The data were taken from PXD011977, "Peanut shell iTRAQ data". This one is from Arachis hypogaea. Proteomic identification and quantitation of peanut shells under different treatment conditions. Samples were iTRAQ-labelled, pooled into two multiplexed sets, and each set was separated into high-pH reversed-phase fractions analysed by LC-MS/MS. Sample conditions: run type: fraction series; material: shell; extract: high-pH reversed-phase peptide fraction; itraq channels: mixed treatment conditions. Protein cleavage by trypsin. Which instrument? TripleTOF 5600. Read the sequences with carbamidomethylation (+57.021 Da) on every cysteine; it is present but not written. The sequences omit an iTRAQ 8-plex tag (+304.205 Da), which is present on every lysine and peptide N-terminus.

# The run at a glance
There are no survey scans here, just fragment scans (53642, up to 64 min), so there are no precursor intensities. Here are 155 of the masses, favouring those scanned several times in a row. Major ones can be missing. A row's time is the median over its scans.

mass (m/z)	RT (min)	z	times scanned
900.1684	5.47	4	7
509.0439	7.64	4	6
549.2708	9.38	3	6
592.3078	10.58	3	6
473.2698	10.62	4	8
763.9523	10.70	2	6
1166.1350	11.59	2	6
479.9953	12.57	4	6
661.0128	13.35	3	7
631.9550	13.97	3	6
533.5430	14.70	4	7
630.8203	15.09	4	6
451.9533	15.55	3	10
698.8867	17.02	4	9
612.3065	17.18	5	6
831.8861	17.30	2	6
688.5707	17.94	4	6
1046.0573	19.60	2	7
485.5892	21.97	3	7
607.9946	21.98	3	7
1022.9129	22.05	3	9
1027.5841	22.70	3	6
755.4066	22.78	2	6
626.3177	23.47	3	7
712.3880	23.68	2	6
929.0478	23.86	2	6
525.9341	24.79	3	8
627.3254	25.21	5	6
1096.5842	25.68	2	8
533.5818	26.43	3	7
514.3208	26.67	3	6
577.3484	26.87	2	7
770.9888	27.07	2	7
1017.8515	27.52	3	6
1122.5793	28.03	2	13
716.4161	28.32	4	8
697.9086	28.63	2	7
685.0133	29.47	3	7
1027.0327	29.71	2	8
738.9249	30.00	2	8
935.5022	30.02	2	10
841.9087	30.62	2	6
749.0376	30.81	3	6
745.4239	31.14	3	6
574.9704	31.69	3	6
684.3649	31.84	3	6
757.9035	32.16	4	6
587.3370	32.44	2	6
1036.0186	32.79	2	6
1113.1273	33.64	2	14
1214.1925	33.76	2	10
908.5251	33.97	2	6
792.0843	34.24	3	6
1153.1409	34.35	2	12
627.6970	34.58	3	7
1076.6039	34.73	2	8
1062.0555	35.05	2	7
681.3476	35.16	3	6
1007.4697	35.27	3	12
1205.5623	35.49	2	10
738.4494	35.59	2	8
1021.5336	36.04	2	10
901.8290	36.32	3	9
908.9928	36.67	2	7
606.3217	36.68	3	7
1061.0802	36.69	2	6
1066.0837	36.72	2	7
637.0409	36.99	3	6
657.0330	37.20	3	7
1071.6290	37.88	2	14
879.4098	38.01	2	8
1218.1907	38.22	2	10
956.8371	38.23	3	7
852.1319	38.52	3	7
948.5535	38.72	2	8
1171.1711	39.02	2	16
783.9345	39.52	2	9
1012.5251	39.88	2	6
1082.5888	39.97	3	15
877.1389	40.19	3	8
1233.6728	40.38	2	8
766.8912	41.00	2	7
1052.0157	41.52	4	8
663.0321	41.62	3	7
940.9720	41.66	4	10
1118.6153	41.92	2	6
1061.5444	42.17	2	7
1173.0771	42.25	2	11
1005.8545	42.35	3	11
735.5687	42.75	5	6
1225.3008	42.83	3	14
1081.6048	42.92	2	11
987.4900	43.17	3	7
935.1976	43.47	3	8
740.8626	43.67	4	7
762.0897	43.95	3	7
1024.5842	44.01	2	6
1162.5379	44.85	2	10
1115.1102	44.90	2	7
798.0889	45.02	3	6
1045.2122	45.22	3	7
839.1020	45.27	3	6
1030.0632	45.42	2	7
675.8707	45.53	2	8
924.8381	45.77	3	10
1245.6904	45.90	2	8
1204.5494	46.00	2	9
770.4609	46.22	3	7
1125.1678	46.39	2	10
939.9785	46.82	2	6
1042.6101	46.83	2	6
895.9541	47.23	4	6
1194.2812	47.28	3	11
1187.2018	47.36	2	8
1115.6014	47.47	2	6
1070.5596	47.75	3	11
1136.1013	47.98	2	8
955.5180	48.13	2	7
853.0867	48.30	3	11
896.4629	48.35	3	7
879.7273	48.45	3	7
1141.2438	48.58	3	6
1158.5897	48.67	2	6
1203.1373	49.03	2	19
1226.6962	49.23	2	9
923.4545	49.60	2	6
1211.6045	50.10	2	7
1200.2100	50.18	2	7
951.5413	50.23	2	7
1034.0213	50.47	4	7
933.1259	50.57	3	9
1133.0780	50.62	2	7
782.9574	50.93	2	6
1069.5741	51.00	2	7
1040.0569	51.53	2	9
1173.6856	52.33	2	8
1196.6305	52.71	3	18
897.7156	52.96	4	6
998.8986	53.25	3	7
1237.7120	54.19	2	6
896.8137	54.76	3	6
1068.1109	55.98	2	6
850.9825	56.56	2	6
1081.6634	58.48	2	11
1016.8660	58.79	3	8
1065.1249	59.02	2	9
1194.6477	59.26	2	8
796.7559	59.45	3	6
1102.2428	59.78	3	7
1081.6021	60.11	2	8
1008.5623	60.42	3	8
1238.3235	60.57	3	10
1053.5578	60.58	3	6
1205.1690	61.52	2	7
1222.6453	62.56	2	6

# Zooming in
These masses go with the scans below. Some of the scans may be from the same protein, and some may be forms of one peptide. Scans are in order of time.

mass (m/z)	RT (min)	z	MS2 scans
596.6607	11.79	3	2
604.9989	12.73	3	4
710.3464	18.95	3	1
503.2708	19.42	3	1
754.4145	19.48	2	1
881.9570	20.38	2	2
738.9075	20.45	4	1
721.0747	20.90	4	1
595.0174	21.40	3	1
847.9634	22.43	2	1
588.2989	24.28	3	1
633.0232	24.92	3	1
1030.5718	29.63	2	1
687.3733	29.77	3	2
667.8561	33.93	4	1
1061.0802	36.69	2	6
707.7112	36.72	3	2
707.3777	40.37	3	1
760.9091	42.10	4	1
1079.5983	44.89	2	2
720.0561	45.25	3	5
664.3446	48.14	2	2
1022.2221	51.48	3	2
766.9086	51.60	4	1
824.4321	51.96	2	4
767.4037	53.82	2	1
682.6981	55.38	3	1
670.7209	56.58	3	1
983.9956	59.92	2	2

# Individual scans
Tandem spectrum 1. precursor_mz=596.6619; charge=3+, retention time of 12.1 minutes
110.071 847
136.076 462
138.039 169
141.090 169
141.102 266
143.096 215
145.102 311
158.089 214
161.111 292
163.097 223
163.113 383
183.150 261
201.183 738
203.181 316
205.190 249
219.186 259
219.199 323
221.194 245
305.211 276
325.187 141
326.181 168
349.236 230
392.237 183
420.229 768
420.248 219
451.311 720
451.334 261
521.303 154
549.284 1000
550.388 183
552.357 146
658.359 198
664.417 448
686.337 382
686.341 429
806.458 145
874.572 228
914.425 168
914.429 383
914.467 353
Sequence: DEHLDPINVK
Confidence in the match: confident
Protein: Transmembrane emp24 domain-containing protein (Ahy_A09g042399, A0A444XW24)
Fragment ions: 451.311 y1; 550.388 y2; 664.417 y3; 874.572 y5; 420.248 b1; 549.284 b2; 686.341 b3; 914.467 b5; 658.359 a3; 325.187 int(PIN); 110.071 H immonium; 305.211 cleaved tag

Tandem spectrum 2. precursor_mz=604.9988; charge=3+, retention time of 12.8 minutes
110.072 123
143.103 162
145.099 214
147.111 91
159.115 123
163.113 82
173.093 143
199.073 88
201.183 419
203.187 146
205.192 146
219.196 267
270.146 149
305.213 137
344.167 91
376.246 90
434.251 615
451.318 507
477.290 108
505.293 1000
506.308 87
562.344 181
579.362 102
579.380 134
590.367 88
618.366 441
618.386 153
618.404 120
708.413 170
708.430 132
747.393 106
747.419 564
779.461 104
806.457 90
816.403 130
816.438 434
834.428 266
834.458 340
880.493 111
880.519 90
Sequence: EALESVTAEQK
Confidence in the match: confident
Protein: Transmembrane emp24 domain-containing protein (Ahy_A09g042399, A0A444XW24)
Fragment ions: 451.318 y1; 579.380 y2; 708.413 y3; 779.461 y4; 880.493 y5; 434.251 b1; 505.293 b2; 618.386 b3; 747.419 b4; 834.458 b5; 562.344 y2-NH3; 816.438 b5-H2O; 477.290 a2; 806.457 a5; 145.099 int(TA-CO); 173.093 int(TA); 305.213 cleaved tag

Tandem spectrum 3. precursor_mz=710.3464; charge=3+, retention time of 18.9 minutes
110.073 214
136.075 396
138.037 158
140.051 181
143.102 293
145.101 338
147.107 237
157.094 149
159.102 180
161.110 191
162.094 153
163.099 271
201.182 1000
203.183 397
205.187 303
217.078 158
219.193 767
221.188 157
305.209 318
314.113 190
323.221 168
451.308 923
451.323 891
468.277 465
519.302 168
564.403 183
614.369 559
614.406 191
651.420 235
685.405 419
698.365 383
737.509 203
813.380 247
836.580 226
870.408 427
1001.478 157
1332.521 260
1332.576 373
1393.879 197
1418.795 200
Sequence: YTENGMSEDLAYK
Confidence in the match: probable
Protein: Ketol-acid reductoisomerase, chloroplastic (Ahy_B03g066672, A0A445A4W1)
Fragment ions: 451.323 y1; 685.405 y3; 468.277 b1; 698.365 b3; 136.075 Y immonium

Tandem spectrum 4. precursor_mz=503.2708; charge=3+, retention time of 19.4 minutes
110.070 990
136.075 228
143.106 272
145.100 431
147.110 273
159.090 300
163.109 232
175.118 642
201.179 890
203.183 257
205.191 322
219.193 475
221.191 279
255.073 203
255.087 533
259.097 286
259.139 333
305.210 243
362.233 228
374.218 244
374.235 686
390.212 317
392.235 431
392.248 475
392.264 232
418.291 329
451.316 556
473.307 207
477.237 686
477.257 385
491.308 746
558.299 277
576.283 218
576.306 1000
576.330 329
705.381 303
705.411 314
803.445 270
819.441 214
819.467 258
Sequence: SVVDNLVSNTR
Confidence in the match: confident
Protein: Membrane-associated 30 kDa protein (Ahy_B03g068186, A0A445A929)
Fragment ions: 175.118 y1; 390.212 y3; 477.237 y4; 576.306 y5; 803.445 y7; 392.248 b1; 491.308 b2; 705.411 b4; 819.441 b5; 259.139 y2-NH3; 558.299 y5-H2O; 473.307 b2-H2O; 305.210 cleaved tag

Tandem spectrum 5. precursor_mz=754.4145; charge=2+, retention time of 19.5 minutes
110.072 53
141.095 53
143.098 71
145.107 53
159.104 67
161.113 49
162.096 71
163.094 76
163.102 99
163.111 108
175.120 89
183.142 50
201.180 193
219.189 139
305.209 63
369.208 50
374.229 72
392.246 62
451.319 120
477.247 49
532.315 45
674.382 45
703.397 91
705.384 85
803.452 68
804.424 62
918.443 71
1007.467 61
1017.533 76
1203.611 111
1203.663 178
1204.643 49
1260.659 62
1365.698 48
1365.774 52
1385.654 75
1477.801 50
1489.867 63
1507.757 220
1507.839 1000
The same neutral mass as scan 4, in a different charge state and at about the same time. Shared peaks include that scan's b1, y1 and y4.
Sequence: SVVDNLVSNTR
Confidence in the match: probable
Protein: Membrane-associated 30 kDa protein (Ahy_B03g068186, A0A445A929)
Fragment ions: 175.120 y1; 477.247 y4; 1017.533 y9; 392.246 b1; 1507.839 parent

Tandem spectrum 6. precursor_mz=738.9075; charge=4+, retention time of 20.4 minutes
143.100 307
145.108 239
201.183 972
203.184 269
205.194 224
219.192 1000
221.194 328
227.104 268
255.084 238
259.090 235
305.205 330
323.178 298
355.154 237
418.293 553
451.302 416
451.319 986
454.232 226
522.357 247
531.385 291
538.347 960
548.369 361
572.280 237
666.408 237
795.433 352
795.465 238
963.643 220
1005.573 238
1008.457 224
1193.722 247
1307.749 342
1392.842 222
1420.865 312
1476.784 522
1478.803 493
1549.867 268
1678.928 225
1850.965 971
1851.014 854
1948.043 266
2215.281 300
Sequence: LIKDDNLEEDGPPLEQSK
Confidence in the match: confident
Protein: NAB domain-containing protein (Ahy_A03g012801, A0A445DUA0)
Fragment ions: 451.319 y1; 538.347 y2; 666.408 y3; 795.465 y4; 1005.573 y6; 418.293 b1; 531.385 b2; 1193.722 b5; 1420.865 b7; 1678.928 b9; 1851.014 b11; 1948.043 b12

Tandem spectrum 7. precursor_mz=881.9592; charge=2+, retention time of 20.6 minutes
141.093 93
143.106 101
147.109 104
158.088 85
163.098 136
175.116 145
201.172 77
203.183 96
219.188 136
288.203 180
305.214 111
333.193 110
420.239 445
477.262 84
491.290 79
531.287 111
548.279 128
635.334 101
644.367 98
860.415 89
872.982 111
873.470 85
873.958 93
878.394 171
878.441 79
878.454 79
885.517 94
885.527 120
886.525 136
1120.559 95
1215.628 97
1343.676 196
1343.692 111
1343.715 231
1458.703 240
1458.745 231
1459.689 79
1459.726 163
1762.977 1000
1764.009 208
Sequence: DGASQDQILNEIR
Confidence in the match: confident
Protein: Protein TPLATE (Ahy_A06g029800, A0A445CUA8)
Fragment ions: 175.116 y1; 288.203 y2; 531.287 y4; 644.367 y5; 885.517 y7; 1215.628 y10; 1343.692 y12; 420.239 b1; 477.262 b2; 635.334 b4; 860.415 b6-H2O; 1458.703 b11-NH3; 305.214 cleaved tag

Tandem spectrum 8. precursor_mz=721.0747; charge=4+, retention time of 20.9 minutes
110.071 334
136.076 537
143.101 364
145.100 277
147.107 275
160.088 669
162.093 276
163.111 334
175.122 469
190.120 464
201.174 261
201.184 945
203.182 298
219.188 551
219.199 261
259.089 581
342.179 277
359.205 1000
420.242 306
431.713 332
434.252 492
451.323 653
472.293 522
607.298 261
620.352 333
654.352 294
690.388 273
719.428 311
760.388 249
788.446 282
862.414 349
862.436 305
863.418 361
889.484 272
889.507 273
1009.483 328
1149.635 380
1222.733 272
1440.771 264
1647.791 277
Sequence: ETYTLFDRDSDEESECQLPSR
Confidence in the match: probable
Protein: Bulb-type lectin domain-containing protein (Ahy_B08g092334, A0A444Y3V7)
Fragment ions: 175.122 y1; 359.205 y3; 472.293 y4; 760.388 y6; 434.252 b1; 1647.791 b11; 342.179 y3-NH3; 136.076 Y immonium

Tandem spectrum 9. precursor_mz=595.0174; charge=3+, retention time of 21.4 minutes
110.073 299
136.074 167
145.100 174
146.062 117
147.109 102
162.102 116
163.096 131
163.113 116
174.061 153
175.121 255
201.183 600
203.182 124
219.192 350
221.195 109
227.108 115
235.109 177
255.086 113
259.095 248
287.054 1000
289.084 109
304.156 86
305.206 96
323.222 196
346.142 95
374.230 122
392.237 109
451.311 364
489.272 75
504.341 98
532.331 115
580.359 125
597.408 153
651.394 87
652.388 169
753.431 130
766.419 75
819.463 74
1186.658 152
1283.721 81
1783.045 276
Sequence: SLRPELGEPVILR
Confidence in the match: probable
Protein: Protein TPLATE (Ahy_A06g029800, A0A445CUA8)
Fragment ions: 175.121 y1; 597.408 y5; 392.237 b1; 1186.658 b8; 1283.721 b9

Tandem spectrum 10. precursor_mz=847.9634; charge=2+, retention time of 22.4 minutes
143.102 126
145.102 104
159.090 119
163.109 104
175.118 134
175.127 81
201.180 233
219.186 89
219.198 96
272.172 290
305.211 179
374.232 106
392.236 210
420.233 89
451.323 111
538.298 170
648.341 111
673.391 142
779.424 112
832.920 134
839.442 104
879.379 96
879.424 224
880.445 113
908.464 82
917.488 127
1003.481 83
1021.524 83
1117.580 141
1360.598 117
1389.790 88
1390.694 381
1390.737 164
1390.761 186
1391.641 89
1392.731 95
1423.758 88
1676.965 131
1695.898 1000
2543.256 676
Sequence: no confident match

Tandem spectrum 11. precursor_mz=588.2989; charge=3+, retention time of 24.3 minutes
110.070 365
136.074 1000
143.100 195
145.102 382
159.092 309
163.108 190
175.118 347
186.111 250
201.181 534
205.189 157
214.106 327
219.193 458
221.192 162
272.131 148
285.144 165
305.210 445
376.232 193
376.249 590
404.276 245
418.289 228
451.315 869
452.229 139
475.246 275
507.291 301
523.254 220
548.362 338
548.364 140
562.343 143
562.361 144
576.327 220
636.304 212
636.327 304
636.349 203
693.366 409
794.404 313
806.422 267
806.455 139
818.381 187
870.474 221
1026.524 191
Sequence: AMELGYTGIAYNR
Confidence in the match: confident
Protein: Uncharacterized protein (Ahy_A03g015514, A0A445E103)
Fragment ions: 175.118 y1; 452.229 y3; 523.254 y4; 636.349 y5; 693.366 y6; 794.404 y7; 376.249 b1; 507.291 b2; 636.327 b3; 806.422 b5; 272.131 y2-NH3; 136.074 Y immonium; 305.210 cleaved tag

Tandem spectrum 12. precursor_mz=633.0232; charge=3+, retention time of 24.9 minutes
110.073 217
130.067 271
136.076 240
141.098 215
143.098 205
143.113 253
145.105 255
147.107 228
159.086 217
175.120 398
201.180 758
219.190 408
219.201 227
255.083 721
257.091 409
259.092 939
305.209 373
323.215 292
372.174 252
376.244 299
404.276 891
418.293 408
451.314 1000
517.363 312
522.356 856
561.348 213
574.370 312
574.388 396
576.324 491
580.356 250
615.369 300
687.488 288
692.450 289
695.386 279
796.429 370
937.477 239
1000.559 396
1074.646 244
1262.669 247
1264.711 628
Sequence: VIGIGTNDMGIAK
Confidence in the match: confident
Protein: Electron transfer flavoprotein-ubiquinone oxidoreductase (Ahy_A08g039039, A0A445BV27)
Fragment ions: 451.314 y1; 522.356 y2; 692.450 y4; 404.276 b1; 517.363 b2; 574.388 b3; 1262.669 b10; 305.209 cleaved tag

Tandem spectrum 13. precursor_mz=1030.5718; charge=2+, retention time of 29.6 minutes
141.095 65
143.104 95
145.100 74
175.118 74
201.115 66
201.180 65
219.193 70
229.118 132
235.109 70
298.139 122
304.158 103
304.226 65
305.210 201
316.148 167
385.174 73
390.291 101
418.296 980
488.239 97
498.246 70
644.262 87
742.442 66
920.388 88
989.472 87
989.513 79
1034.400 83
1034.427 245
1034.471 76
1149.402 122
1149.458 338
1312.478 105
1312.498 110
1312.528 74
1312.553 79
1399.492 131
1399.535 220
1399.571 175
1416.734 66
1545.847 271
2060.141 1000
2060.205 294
Sequence: IPETVNLPVYAAPESR
Confidence in the match: probable
Protein: Electron transfer flavoprotein-ubiquinone oxidoreductase (Ahy_A08g039039, A0A445BV27)
Fragment ions: 175.118 y1; 488.239 y4; 989.513 y9; 1416.734 y13; 418.296 b1; 305.210 cleaved tag

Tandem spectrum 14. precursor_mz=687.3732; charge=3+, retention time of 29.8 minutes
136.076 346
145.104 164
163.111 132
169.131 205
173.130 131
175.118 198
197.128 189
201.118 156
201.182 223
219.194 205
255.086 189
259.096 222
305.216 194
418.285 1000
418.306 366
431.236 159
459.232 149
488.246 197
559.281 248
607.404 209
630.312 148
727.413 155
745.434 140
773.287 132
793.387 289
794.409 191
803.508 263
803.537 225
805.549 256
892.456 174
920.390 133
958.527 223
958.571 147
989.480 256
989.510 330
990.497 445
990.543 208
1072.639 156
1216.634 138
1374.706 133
Same neutral mass as scan 13, in a different charge state and at about the same time. Recurring here: scan 13's y1, y4 and y9.
Sequence: IPETVNLPVYAAPESR
Confidence in the match: confident
Protein: Electron transfer flavoprotein-ubiquinone oxidoreductase (Ahy_A08g039039, A0A445BV27)
Fragment ions: 175.118 y1; 488.246 y4; 559.281 y5; 630.312 y6; 793.387 y7; 892.456 y8; 989.510 y9; 1216.634 y11; 745.434 b4; 136.076 Y immonium

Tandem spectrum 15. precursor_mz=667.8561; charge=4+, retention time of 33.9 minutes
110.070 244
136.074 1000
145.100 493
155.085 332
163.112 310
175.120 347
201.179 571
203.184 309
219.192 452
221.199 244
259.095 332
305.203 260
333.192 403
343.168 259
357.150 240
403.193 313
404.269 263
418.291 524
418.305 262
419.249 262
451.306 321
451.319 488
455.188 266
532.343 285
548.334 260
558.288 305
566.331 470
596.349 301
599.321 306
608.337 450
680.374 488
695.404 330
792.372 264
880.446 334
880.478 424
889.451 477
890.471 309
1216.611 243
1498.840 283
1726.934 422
Sequence: LMTETPHTVLALDVYNDK
Confidence in the match: probable
Protein: UDP-glucuronate decarboxylase (Ahy_A08g039409, A0A445BW80)
Fragment ions: 451.319 y1; 418.291 b1; 880.478 b5; 1498.840 b11; 1726.934 b13; 548.334 y2-H2O; 599.321 b8-H2O++; 110.070 H immonium; 136.074 Y immonium

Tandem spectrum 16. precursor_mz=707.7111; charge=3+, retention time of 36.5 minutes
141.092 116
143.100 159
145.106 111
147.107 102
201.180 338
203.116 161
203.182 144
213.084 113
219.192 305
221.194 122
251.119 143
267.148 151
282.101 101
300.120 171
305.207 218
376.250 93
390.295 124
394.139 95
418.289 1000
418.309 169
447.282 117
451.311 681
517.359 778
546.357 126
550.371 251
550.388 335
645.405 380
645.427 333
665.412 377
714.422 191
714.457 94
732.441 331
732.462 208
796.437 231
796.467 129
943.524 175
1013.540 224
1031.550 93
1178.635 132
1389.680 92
Sequence: LVQSPN[Deamidated]SFFMDVK
Confidence in the match: probable
Protein: 40S ribosomal protein S27 (Ahy_A08g039444, A0A445BWT3)
Fragment ions: 451.311 y1; 550.388 y2; 665.412 y3; 796.467 y4; 943.524 y5; 1389.680 y9; 418.289 b1; 517.359 b2; 645.427 b3; 732.462 b4; 1031.550 b7; 1178.635 b8; 714.457 b4-H2O; 1013.540 b7-H2O; 390.295 a1; 300.120 int(SPN[Deamidated]); 394.139 int(FMD)

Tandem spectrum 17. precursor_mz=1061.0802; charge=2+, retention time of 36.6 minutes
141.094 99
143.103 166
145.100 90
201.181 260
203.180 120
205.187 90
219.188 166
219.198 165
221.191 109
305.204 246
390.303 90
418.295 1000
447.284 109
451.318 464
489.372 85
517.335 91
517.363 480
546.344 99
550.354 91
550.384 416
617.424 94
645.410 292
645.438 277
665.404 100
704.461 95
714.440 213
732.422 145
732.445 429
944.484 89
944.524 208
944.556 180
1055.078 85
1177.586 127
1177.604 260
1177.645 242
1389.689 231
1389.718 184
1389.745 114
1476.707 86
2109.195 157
Same neutral mass as scan 16, at another charge and at about the same time. Recurring here: scan 16's b1, b2, b4, y1, y2, y3 and y9.
Sequence: LVQSPN[Deamidated]SFFMDVK
Confidence in the match: confident
Protein: 40S ribosomal protein S27 (Ahy_A08g039444, A0A445BWT3)
Fragment ions: 451.318 y1; 550.384 y2; 665.404 y3; 1177.604 y7; 1389.689 y9; 1476.707 y10; 418.295 b1; 517.363 b2; 645.410 b3; 732.445 b4; 944.524 b6; 714.440 b4-H2O; 390.303 a1; 489.372 a2; 617.424 a3

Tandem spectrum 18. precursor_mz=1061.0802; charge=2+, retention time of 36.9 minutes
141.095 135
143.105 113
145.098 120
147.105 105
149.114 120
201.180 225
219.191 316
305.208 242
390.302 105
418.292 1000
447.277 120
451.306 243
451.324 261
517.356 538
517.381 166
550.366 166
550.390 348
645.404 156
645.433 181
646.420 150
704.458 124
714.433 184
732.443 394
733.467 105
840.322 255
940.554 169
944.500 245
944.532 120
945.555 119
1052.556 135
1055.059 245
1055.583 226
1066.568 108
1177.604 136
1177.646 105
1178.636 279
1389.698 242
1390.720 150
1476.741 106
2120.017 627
The same precursor as scan 17 and at about the same time. Recurring here: scan 17's b1, b2, b4, b6, y1, y2, y7 and y9.
Sequence: LVQSPN[Deamidated]SFFMDVK
Confidence in the match: probable
Protein: 40S ribosomal protein S27 (Ahy_A08g039444, A0A445BWT3)
Fragment ions: 451.324 y1; 550.390 y2; 1177.604 y7; 1389.698 y9; 1476.741 y10; 418.292 b1; 517.356 b2; 645.433 b3; 732.443 b4; 944.532 b6; 1178.636 b8; 714.433 b4-H2O; 390.302 a1; 704.458 a4; 1052.556 parent-NH3++

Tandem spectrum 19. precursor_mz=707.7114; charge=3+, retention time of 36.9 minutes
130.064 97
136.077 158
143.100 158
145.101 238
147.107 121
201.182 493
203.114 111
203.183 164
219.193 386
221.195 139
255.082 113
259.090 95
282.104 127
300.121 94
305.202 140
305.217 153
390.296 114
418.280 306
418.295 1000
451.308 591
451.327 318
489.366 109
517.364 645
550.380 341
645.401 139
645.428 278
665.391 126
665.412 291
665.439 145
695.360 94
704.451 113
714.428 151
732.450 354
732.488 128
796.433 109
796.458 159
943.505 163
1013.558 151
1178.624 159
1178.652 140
Same precursor as scan 16 and at about the same time. Shared peaks include that scan's b2, b3, b4, b8, y2, y3, y4 and y5.
Sequence: LVQSPN[Deamidated]SFFMDVK
Confidence in the match: probable
Protein: 40S ribosomal protein S27 (Ahy_A08g039444, A0A445BWT3)
Fragment ions: 550.380 y2; 665.412 y3; 796.458 y4; 943.505 y5; 695.360 y9++; 418.295 b1; 517.364 b2; 645.428 b3; 732.450 b4; 1178.624 b8; 1013.558 b7-H2O; 390.296 a1; 489.366 a2

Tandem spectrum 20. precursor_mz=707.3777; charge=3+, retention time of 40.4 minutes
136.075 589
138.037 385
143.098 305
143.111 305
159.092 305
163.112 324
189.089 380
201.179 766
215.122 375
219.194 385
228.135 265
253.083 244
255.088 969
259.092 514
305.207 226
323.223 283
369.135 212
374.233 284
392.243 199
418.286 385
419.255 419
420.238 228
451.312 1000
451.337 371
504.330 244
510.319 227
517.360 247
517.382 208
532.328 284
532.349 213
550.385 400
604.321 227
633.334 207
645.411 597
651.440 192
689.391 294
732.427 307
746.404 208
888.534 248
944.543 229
Relative to scan 16, this peptide measures about 1.00 Da lighter. Recurring here: that scan's b2, y1 and y2.
Sequence: LVQSPNSFFMDVK
Confidence in the match: probable
Protein: 40S ribosomal protein S27 (Ahy_A08g039444, A0A445BWT3)
Fragment ions: 451.312 y1; 550.385 y2; 517.360 b2

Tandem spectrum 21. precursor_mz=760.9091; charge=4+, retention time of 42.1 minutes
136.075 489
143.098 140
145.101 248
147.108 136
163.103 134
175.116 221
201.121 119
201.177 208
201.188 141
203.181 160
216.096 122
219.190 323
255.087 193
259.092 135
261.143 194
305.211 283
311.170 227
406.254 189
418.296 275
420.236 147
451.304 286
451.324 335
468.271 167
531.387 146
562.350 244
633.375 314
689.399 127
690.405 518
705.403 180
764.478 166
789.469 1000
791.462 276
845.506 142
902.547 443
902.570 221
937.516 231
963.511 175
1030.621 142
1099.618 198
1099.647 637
Sequence: YIGLEGLEVVNTTTMQPVPADGK
Confidence in the match: possible
Protein: Acetate/butyrate--CoA ligase AAE7, peroxisomal (Ahy_A01g001052, A0A445ELW5), if the peptide is right
Fragment ions: 451.324 y1; 791.462 y5; 468.271 b1; 937.516 b6; 136.075 Y immonium; 305.211 cleaved tag

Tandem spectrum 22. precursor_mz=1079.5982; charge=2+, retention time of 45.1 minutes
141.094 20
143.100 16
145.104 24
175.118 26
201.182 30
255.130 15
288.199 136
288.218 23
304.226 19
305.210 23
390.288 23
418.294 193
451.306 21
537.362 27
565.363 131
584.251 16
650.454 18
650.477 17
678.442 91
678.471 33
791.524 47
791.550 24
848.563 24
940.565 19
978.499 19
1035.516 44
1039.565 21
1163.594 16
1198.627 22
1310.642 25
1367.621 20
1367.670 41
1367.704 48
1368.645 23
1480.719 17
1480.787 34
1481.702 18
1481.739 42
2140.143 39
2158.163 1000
Sequence: LFIIGFQGGTSTQTDLR
Confidence in the match: confident
Protein: Enoyl reductase (ER) domain-containing protein (Ahy_B10g100987, A0A444WY58)
Fragment ions: 175.118 y1; 288.199 y2; 978.499 y9; 1035.516 y10; 1310.642 y12; 1367.670 y13; 1480.719 y14; 418.294 b1; 565.363 b2; 678.442 b3; 791.524 b4; 848.563 b5; 537.362 a2; 650.454 a3; 2158.163 parent; 305.210 cleaved tag

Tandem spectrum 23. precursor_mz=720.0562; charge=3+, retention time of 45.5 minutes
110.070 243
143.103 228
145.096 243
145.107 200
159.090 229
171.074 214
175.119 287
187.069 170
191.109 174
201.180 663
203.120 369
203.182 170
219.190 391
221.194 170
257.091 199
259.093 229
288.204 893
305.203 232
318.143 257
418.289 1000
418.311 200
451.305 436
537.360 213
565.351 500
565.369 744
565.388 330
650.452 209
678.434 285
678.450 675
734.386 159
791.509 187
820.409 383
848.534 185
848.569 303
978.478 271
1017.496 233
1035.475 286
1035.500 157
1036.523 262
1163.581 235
The same neutral mass as scan 22, in a different charge state and at about the same time. Recurring here: that scan's b1, b2, b3, b5, y1, y2, y9 and y10.
Sequence: LFIIGFQGGTSTQTDLR
Confidence in the match: confident
Protein: Enoyl reductase (ER) domain-containing protein (Ahy_B10g100987, A0A444WY58)
Fragment ions: 175.119 y1; 288.204 y2; 820.409 y7; 978.478 y9; 1035.500 y10; 1163.581 y11; 418.289 b1; 565.369 b2; 678.450 b3; 848.569 b5; 1017.496 y10-H2O; 537.360 a2; 650.452 a3

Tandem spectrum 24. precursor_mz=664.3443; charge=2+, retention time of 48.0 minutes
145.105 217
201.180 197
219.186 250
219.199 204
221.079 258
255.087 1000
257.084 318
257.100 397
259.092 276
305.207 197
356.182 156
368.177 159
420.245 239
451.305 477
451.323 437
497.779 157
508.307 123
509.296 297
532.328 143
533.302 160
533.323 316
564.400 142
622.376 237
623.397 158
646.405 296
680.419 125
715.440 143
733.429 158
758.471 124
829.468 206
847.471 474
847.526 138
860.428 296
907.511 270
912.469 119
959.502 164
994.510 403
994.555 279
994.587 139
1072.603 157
Sequence: DLISNFLSD
Confidence in the match: confident
Protein: Ketol-acid reductoisomerase, chloroplastic (Ahy_B03g066672, A0A445A4W1)
Fragment ions: 221.079 y2; 420.245 b1; 533.323 b2; 646.405 b3; 733.429 b4; 847.471 b5; 994.555 b6; 715.440 b4-H2O; 829.468 b5-H2O

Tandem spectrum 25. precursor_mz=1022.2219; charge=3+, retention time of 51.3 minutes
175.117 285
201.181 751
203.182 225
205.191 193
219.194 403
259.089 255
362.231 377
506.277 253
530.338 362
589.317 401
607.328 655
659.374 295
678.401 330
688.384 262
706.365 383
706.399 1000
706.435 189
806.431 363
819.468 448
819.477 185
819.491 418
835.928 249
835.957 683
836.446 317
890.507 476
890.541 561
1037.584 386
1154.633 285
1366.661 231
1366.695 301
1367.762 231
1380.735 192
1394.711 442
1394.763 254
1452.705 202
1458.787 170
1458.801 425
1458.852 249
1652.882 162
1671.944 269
Sequence: GGSTVIAFIEDPDGYKFELLER
Confidence in the match: confident
Protein: lactoylglutathione lyase (Ahy_A03g014445, A0A445DY22)
Fragment ions: 175.117 y1; 530.338 y4; 659.374 y5; 806.431 y6; 1458.801 y9; 835.957 y11++; 362.231 b1; 506.277 b3; 607.328 b4; 706.399 b5; 819.491 b6; 890.541 b7; 1037.584 b8; 1394.763 b11; 1652.882 y11-H2O; 589.317 b4-H2O; 688.384 b5-H2O; 678.401 a5

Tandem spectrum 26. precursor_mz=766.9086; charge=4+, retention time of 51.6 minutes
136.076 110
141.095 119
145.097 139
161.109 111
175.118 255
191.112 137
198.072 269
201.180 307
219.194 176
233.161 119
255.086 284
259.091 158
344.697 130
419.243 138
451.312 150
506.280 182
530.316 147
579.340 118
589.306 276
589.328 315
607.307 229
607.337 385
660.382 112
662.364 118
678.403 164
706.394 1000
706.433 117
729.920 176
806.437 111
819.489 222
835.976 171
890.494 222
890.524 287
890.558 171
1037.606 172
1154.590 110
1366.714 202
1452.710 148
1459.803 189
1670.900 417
The same neutral mass as scan 25, in a different charge state and at about the same time. The peaks in common include that scan's b3, b4, b5, b6, b7, b8, y1 and y6.
Sequence: GGSTVIAFIEDPDGYKFELLER
Confidence in the match: probable
Protein: lactoylglutathione lyase (Ahy_A03g014445, A0A445DY22)
Fragment ions: 175.118 y1; 806.437 y6; 729.920 y9++; 1670.900 y11; 506.280 b3; 607.337 b4; 706.394 b5; 819.489 b6; 890.524 b7; 1037.606 b8; 589.328 b4-H2O; 579.340 a4; 678.403 a5; 136.076 Y immonium

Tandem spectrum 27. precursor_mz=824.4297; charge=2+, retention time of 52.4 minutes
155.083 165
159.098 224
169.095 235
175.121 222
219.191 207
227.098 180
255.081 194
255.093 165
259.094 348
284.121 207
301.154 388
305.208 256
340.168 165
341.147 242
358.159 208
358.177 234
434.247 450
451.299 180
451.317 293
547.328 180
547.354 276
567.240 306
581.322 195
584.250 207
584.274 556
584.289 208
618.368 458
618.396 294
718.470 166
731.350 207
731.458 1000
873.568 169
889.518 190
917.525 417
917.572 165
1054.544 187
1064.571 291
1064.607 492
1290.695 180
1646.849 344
Sequence: EIALWFPEGPAN
Confidence in the match: confident
Protein: Nucleoside diphosphate kinase (Ahy_A09g045992, Q45W80)
Fragment ions: 301.154 y3; 358.177 y4; 584.274 y6; 731.350 y7; 434.247 b1; 618.368 b3; 731.458 b4; 917.525 b5; 1064.607 b6; 1290.695 b8; 284.121 y3-NH3; 341.147 y4-NH3; 567.240 y6-NH3; 155.083 int(GP)

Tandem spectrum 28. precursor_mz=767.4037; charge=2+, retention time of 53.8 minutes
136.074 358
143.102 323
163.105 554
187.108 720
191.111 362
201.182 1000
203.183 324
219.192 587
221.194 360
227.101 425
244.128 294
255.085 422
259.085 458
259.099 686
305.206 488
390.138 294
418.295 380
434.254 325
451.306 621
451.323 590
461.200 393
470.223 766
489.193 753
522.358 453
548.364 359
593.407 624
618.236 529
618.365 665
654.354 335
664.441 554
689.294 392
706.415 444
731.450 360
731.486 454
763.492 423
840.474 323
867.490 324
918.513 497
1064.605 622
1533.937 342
Against scan 27, the neutral mass is about 114.05 Da lighter. Recurring here: that scan's b1 and b6. Moved by the same mass: that scan's y3 to 187.108 (y2 here), y4 to 244.128 (y3 here), y6 to 470.223 (y5 here).
Sequence: EIALWFPEGPA
Confidence in the match: confident
Protein: Nucleoside diphosphate kinase (Ahy_A09g045992, Q45W80)
Fragment ions: 187.108 y2; 244.128 y3; 470.223 y5; 434.254 b1; 1064.605 b6

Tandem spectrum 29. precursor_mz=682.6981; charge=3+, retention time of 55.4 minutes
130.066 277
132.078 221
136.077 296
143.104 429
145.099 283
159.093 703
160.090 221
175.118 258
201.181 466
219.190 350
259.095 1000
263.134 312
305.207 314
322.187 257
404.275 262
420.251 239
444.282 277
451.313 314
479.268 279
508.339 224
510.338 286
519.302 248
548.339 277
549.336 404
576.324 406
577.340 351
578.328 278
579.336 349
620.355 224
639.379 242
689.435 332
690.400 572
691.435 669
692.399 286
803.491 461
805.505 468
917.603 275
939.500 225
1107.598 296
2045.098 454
Sequence: RPPSAFFVFLEEFR
Confidence in the match: possible
Protein: HMG box domain-containing protein (Ahy_A04g019262, A0A445DFM4), if the peptide is right
Fragment ions: 175.118 y1; 322.187 y2; 939.500 y7

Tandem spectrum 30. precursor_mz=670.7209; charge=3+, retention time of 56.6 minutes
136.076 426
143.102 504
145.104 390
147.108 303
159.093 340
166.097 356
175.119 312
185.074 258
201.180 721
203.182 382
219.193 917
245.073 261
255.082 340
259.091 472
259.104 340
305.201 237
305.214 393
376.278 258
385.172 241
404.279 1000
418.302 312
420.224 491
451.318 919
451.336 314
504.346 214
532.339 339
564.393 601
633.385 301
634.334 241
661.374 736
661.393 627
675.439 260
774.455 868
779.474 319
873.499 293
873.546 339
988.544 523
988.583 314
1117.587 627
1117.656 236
Sequence: VQELVDELSQLK selected as M+1
Confidence in the match: confident
Protein: NAB domain-containing protein (Ahy_A03g012801, A0A445DUA0)
Fragment ions: 451.318 y1; 564.393 y2; 779.474 y4; 404.279 b1; 532.339 b2; 661.374 b3; 774.455 b4; 873.546 b5; 988.544 b6; 1117.587 b7; 675.439 y3-NH3; 376.278 a1; 504.346 a2; 633.385 a3

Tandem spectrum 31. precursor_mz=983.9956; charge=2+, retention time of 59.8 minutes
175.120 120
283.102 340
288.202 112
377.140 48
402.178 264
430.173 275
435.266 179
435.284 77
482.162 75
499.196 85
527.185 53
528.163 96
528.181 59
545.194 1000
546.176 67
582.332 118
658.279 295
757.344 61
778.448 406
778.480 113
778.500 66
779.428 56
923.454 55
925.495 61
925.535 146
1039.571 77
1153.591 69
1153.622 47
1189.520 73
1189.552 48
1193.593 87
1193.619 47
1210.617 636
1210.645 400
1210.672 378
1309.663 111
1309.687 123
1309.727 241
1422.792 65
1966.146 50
Sequence: none found

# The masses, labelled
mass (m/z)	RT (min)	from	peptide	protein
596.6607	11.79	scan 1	DEHLDPINVK	Transmembrane emp24 domain-containing protein (A0A444XW24)
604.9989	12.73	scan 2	EALESVTAEQK	Transmembrane emp24 domain-containing protein (A0A444XW24)
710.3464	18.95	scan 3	YTENGMSEDLAYK	Ketol-acid reductoisomerase, chloroplastic (A0A445A4W1)
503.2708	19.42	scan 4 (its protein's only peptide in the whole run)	SVVDNLVSNTR	Membrane-associated 30 kDa protein (A0A445A929) (rests on one peptide)
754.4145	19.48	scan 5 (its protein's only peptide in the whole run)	SVVDNLVSNTR	Membrane-associated 30 kDa protein (A0A445A929) (rests on one peptide)
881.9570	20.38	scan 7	DGASQDQILNEIR	Protein TPLATE (A0A445CUA8)
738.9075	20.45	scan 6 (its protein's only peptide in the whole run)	LIKDDNLEEDGPPLEQSK	NAB domain-containing protein (A0A445DUA0) (rests on one peptide)
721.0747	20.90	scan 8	ETYTLFDRDSDEESECQLPSR	Bulb-type lectin domain-containing protein (A0A444Y3V7)
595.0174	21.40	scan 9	SLRPELGEPVILR	Protein TPLATE (A0A445CUA8)
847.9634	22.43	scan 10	unknown	-
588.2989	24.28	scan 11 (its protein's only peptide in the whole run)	AMELGYTGIAYNR	Uncharacterized protein (A0A445E103) (rests on one peptide)
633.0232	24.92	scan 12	VIGIGTNDMGIAK	Electron transfer flavoprotein-ubiquinone oxidoreductase (A0A445BV27)
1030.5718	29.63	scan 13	IPETVNLPVYAAPESR	Electron transfer flavoprotein-ubiquinone oxidoreductase (A0A445BV27)
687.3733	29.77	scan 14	IPETVNLPVYAAPESR	Electron transfer flavoprotein-ubiquinone oxidoreductase (A0A445BV27)
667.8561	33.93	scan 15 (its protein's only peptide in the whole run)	LMTETPHTVLALDVYNDK	UDP-glucuronate decarboxylase (A0A445BW80) (rests on one peptide)
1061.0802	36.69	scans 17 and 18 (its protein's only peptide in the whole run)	LVQSPN[Deamidated]SFFMDVK	40S ribosomal protein S27 (A0A445BWT3) (rests on one peptide)
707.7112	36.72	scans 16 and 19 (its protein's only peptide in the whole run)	LVQSPN[Deamidated]SFFMDVK	40S ribosomal protein S27 (A0A445BWT3) (rests on one peptide)
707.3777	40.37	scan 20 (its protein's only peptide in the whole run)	LVQSPNSFFMDVK	40S ribosomal protein S27 (A0A445BWT3) (rests on one peptide)
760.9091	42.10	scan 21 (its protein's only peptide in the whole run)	YIGLEGLEVVNTTTMQPVPADGK (uncertain)	Acetate/butyrate--CoA ligase AAE7, peroxisomal (A0A445ELW5), if the peptide is right (rests on one peptide)
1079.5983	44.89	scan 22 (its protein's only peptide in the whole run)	LFIIGFQGGTSTQTDLR	Enoyl reductase (ER) domain-containing protein (A0A444WY58) (rests on one peptide)
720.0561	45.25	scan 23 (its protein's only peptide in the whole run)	LFIIGFQGGTSTQTDLR	Enoyl reductase (ER) domain-containing protein (A0A444WY58) (rests on one peptide)
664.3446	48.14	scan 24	DLISNFLSD	Ketol-acid reductoisomerase, chloroplastic (A0A445A4W1)
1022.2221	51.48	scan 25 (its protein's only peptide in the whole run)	GGSTVIAFIEDPDGYKFELLER	lactoylglutathione lyase (A0A445DY22) (rests on one peptide)
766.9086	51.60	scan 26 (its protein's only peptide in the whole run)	GGSTVIAFIEDPDGYKFELLER	lactoylglutathione lyase (A0A445DY22) (rests on one peptide)
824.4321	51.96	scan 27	EIALWFPEGPAN	Nucleoside diphosphate kinase (Q45W80)
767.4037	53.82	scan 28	EIALWFPEGPA	Nucleoside diphosphate kinase (Q45W80)
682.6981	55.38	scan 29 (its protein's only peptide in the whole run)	RPPSAFFVFLEEFR (uncertain)	HMG box domain-containing protein (A0A445DFM4), if the peptide is right (rests on one peptide)
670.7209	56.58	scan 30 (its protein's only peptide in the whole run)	VQELVDELSQLK selected as M+1	NAB domain-containing protein (A0A445DUA0) (rests on one peptide)
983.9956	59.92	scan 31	unknown	-

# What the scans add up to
- Scans 1 and 2: 2 peptides of Transmembrane emp24 domain-containing protein (Ahy_A09g042399, A0A444XW24). These scans cover residues 136-145 and 151-161 of its 216 residues.
- Scans 3 and 24: 2 peptides of Ketol-acid reductoisomerase, chloroplastic (Ahy_B03g066672, A0A445A4W1). These scans cover residues 322-334 and 537-545 of its 581 residues.
- Scans 6 and 30: 2 peptides of NAB domain-containing protein (Ahy_A03g012801, A0A445DUA0). These scans cover residues 43-60 and 329-340 of its 1275 residues.
- Scans 7 and 9: 2 peptides of Protein TPLATE (Ahy_A06g029800, A0A445CUA8). These scans cover residues 551-563 and 894-906 of its 1159 residues.
- Scans 12, 13 and 14: 2 peptides of Electron transfer flavoprotein-ubiquinone oxidoreductase (Ahy_A08g039039, A0A445BV27). These scans cover residues 276-288 and 599-614 of its 671 residues.
- Scans 27 and 28: 2 peptides of Nucleoside diphosphate kinase (Ahy_A09g045992, Q45W80). These scans cover residues 127-138 of its 149 residues.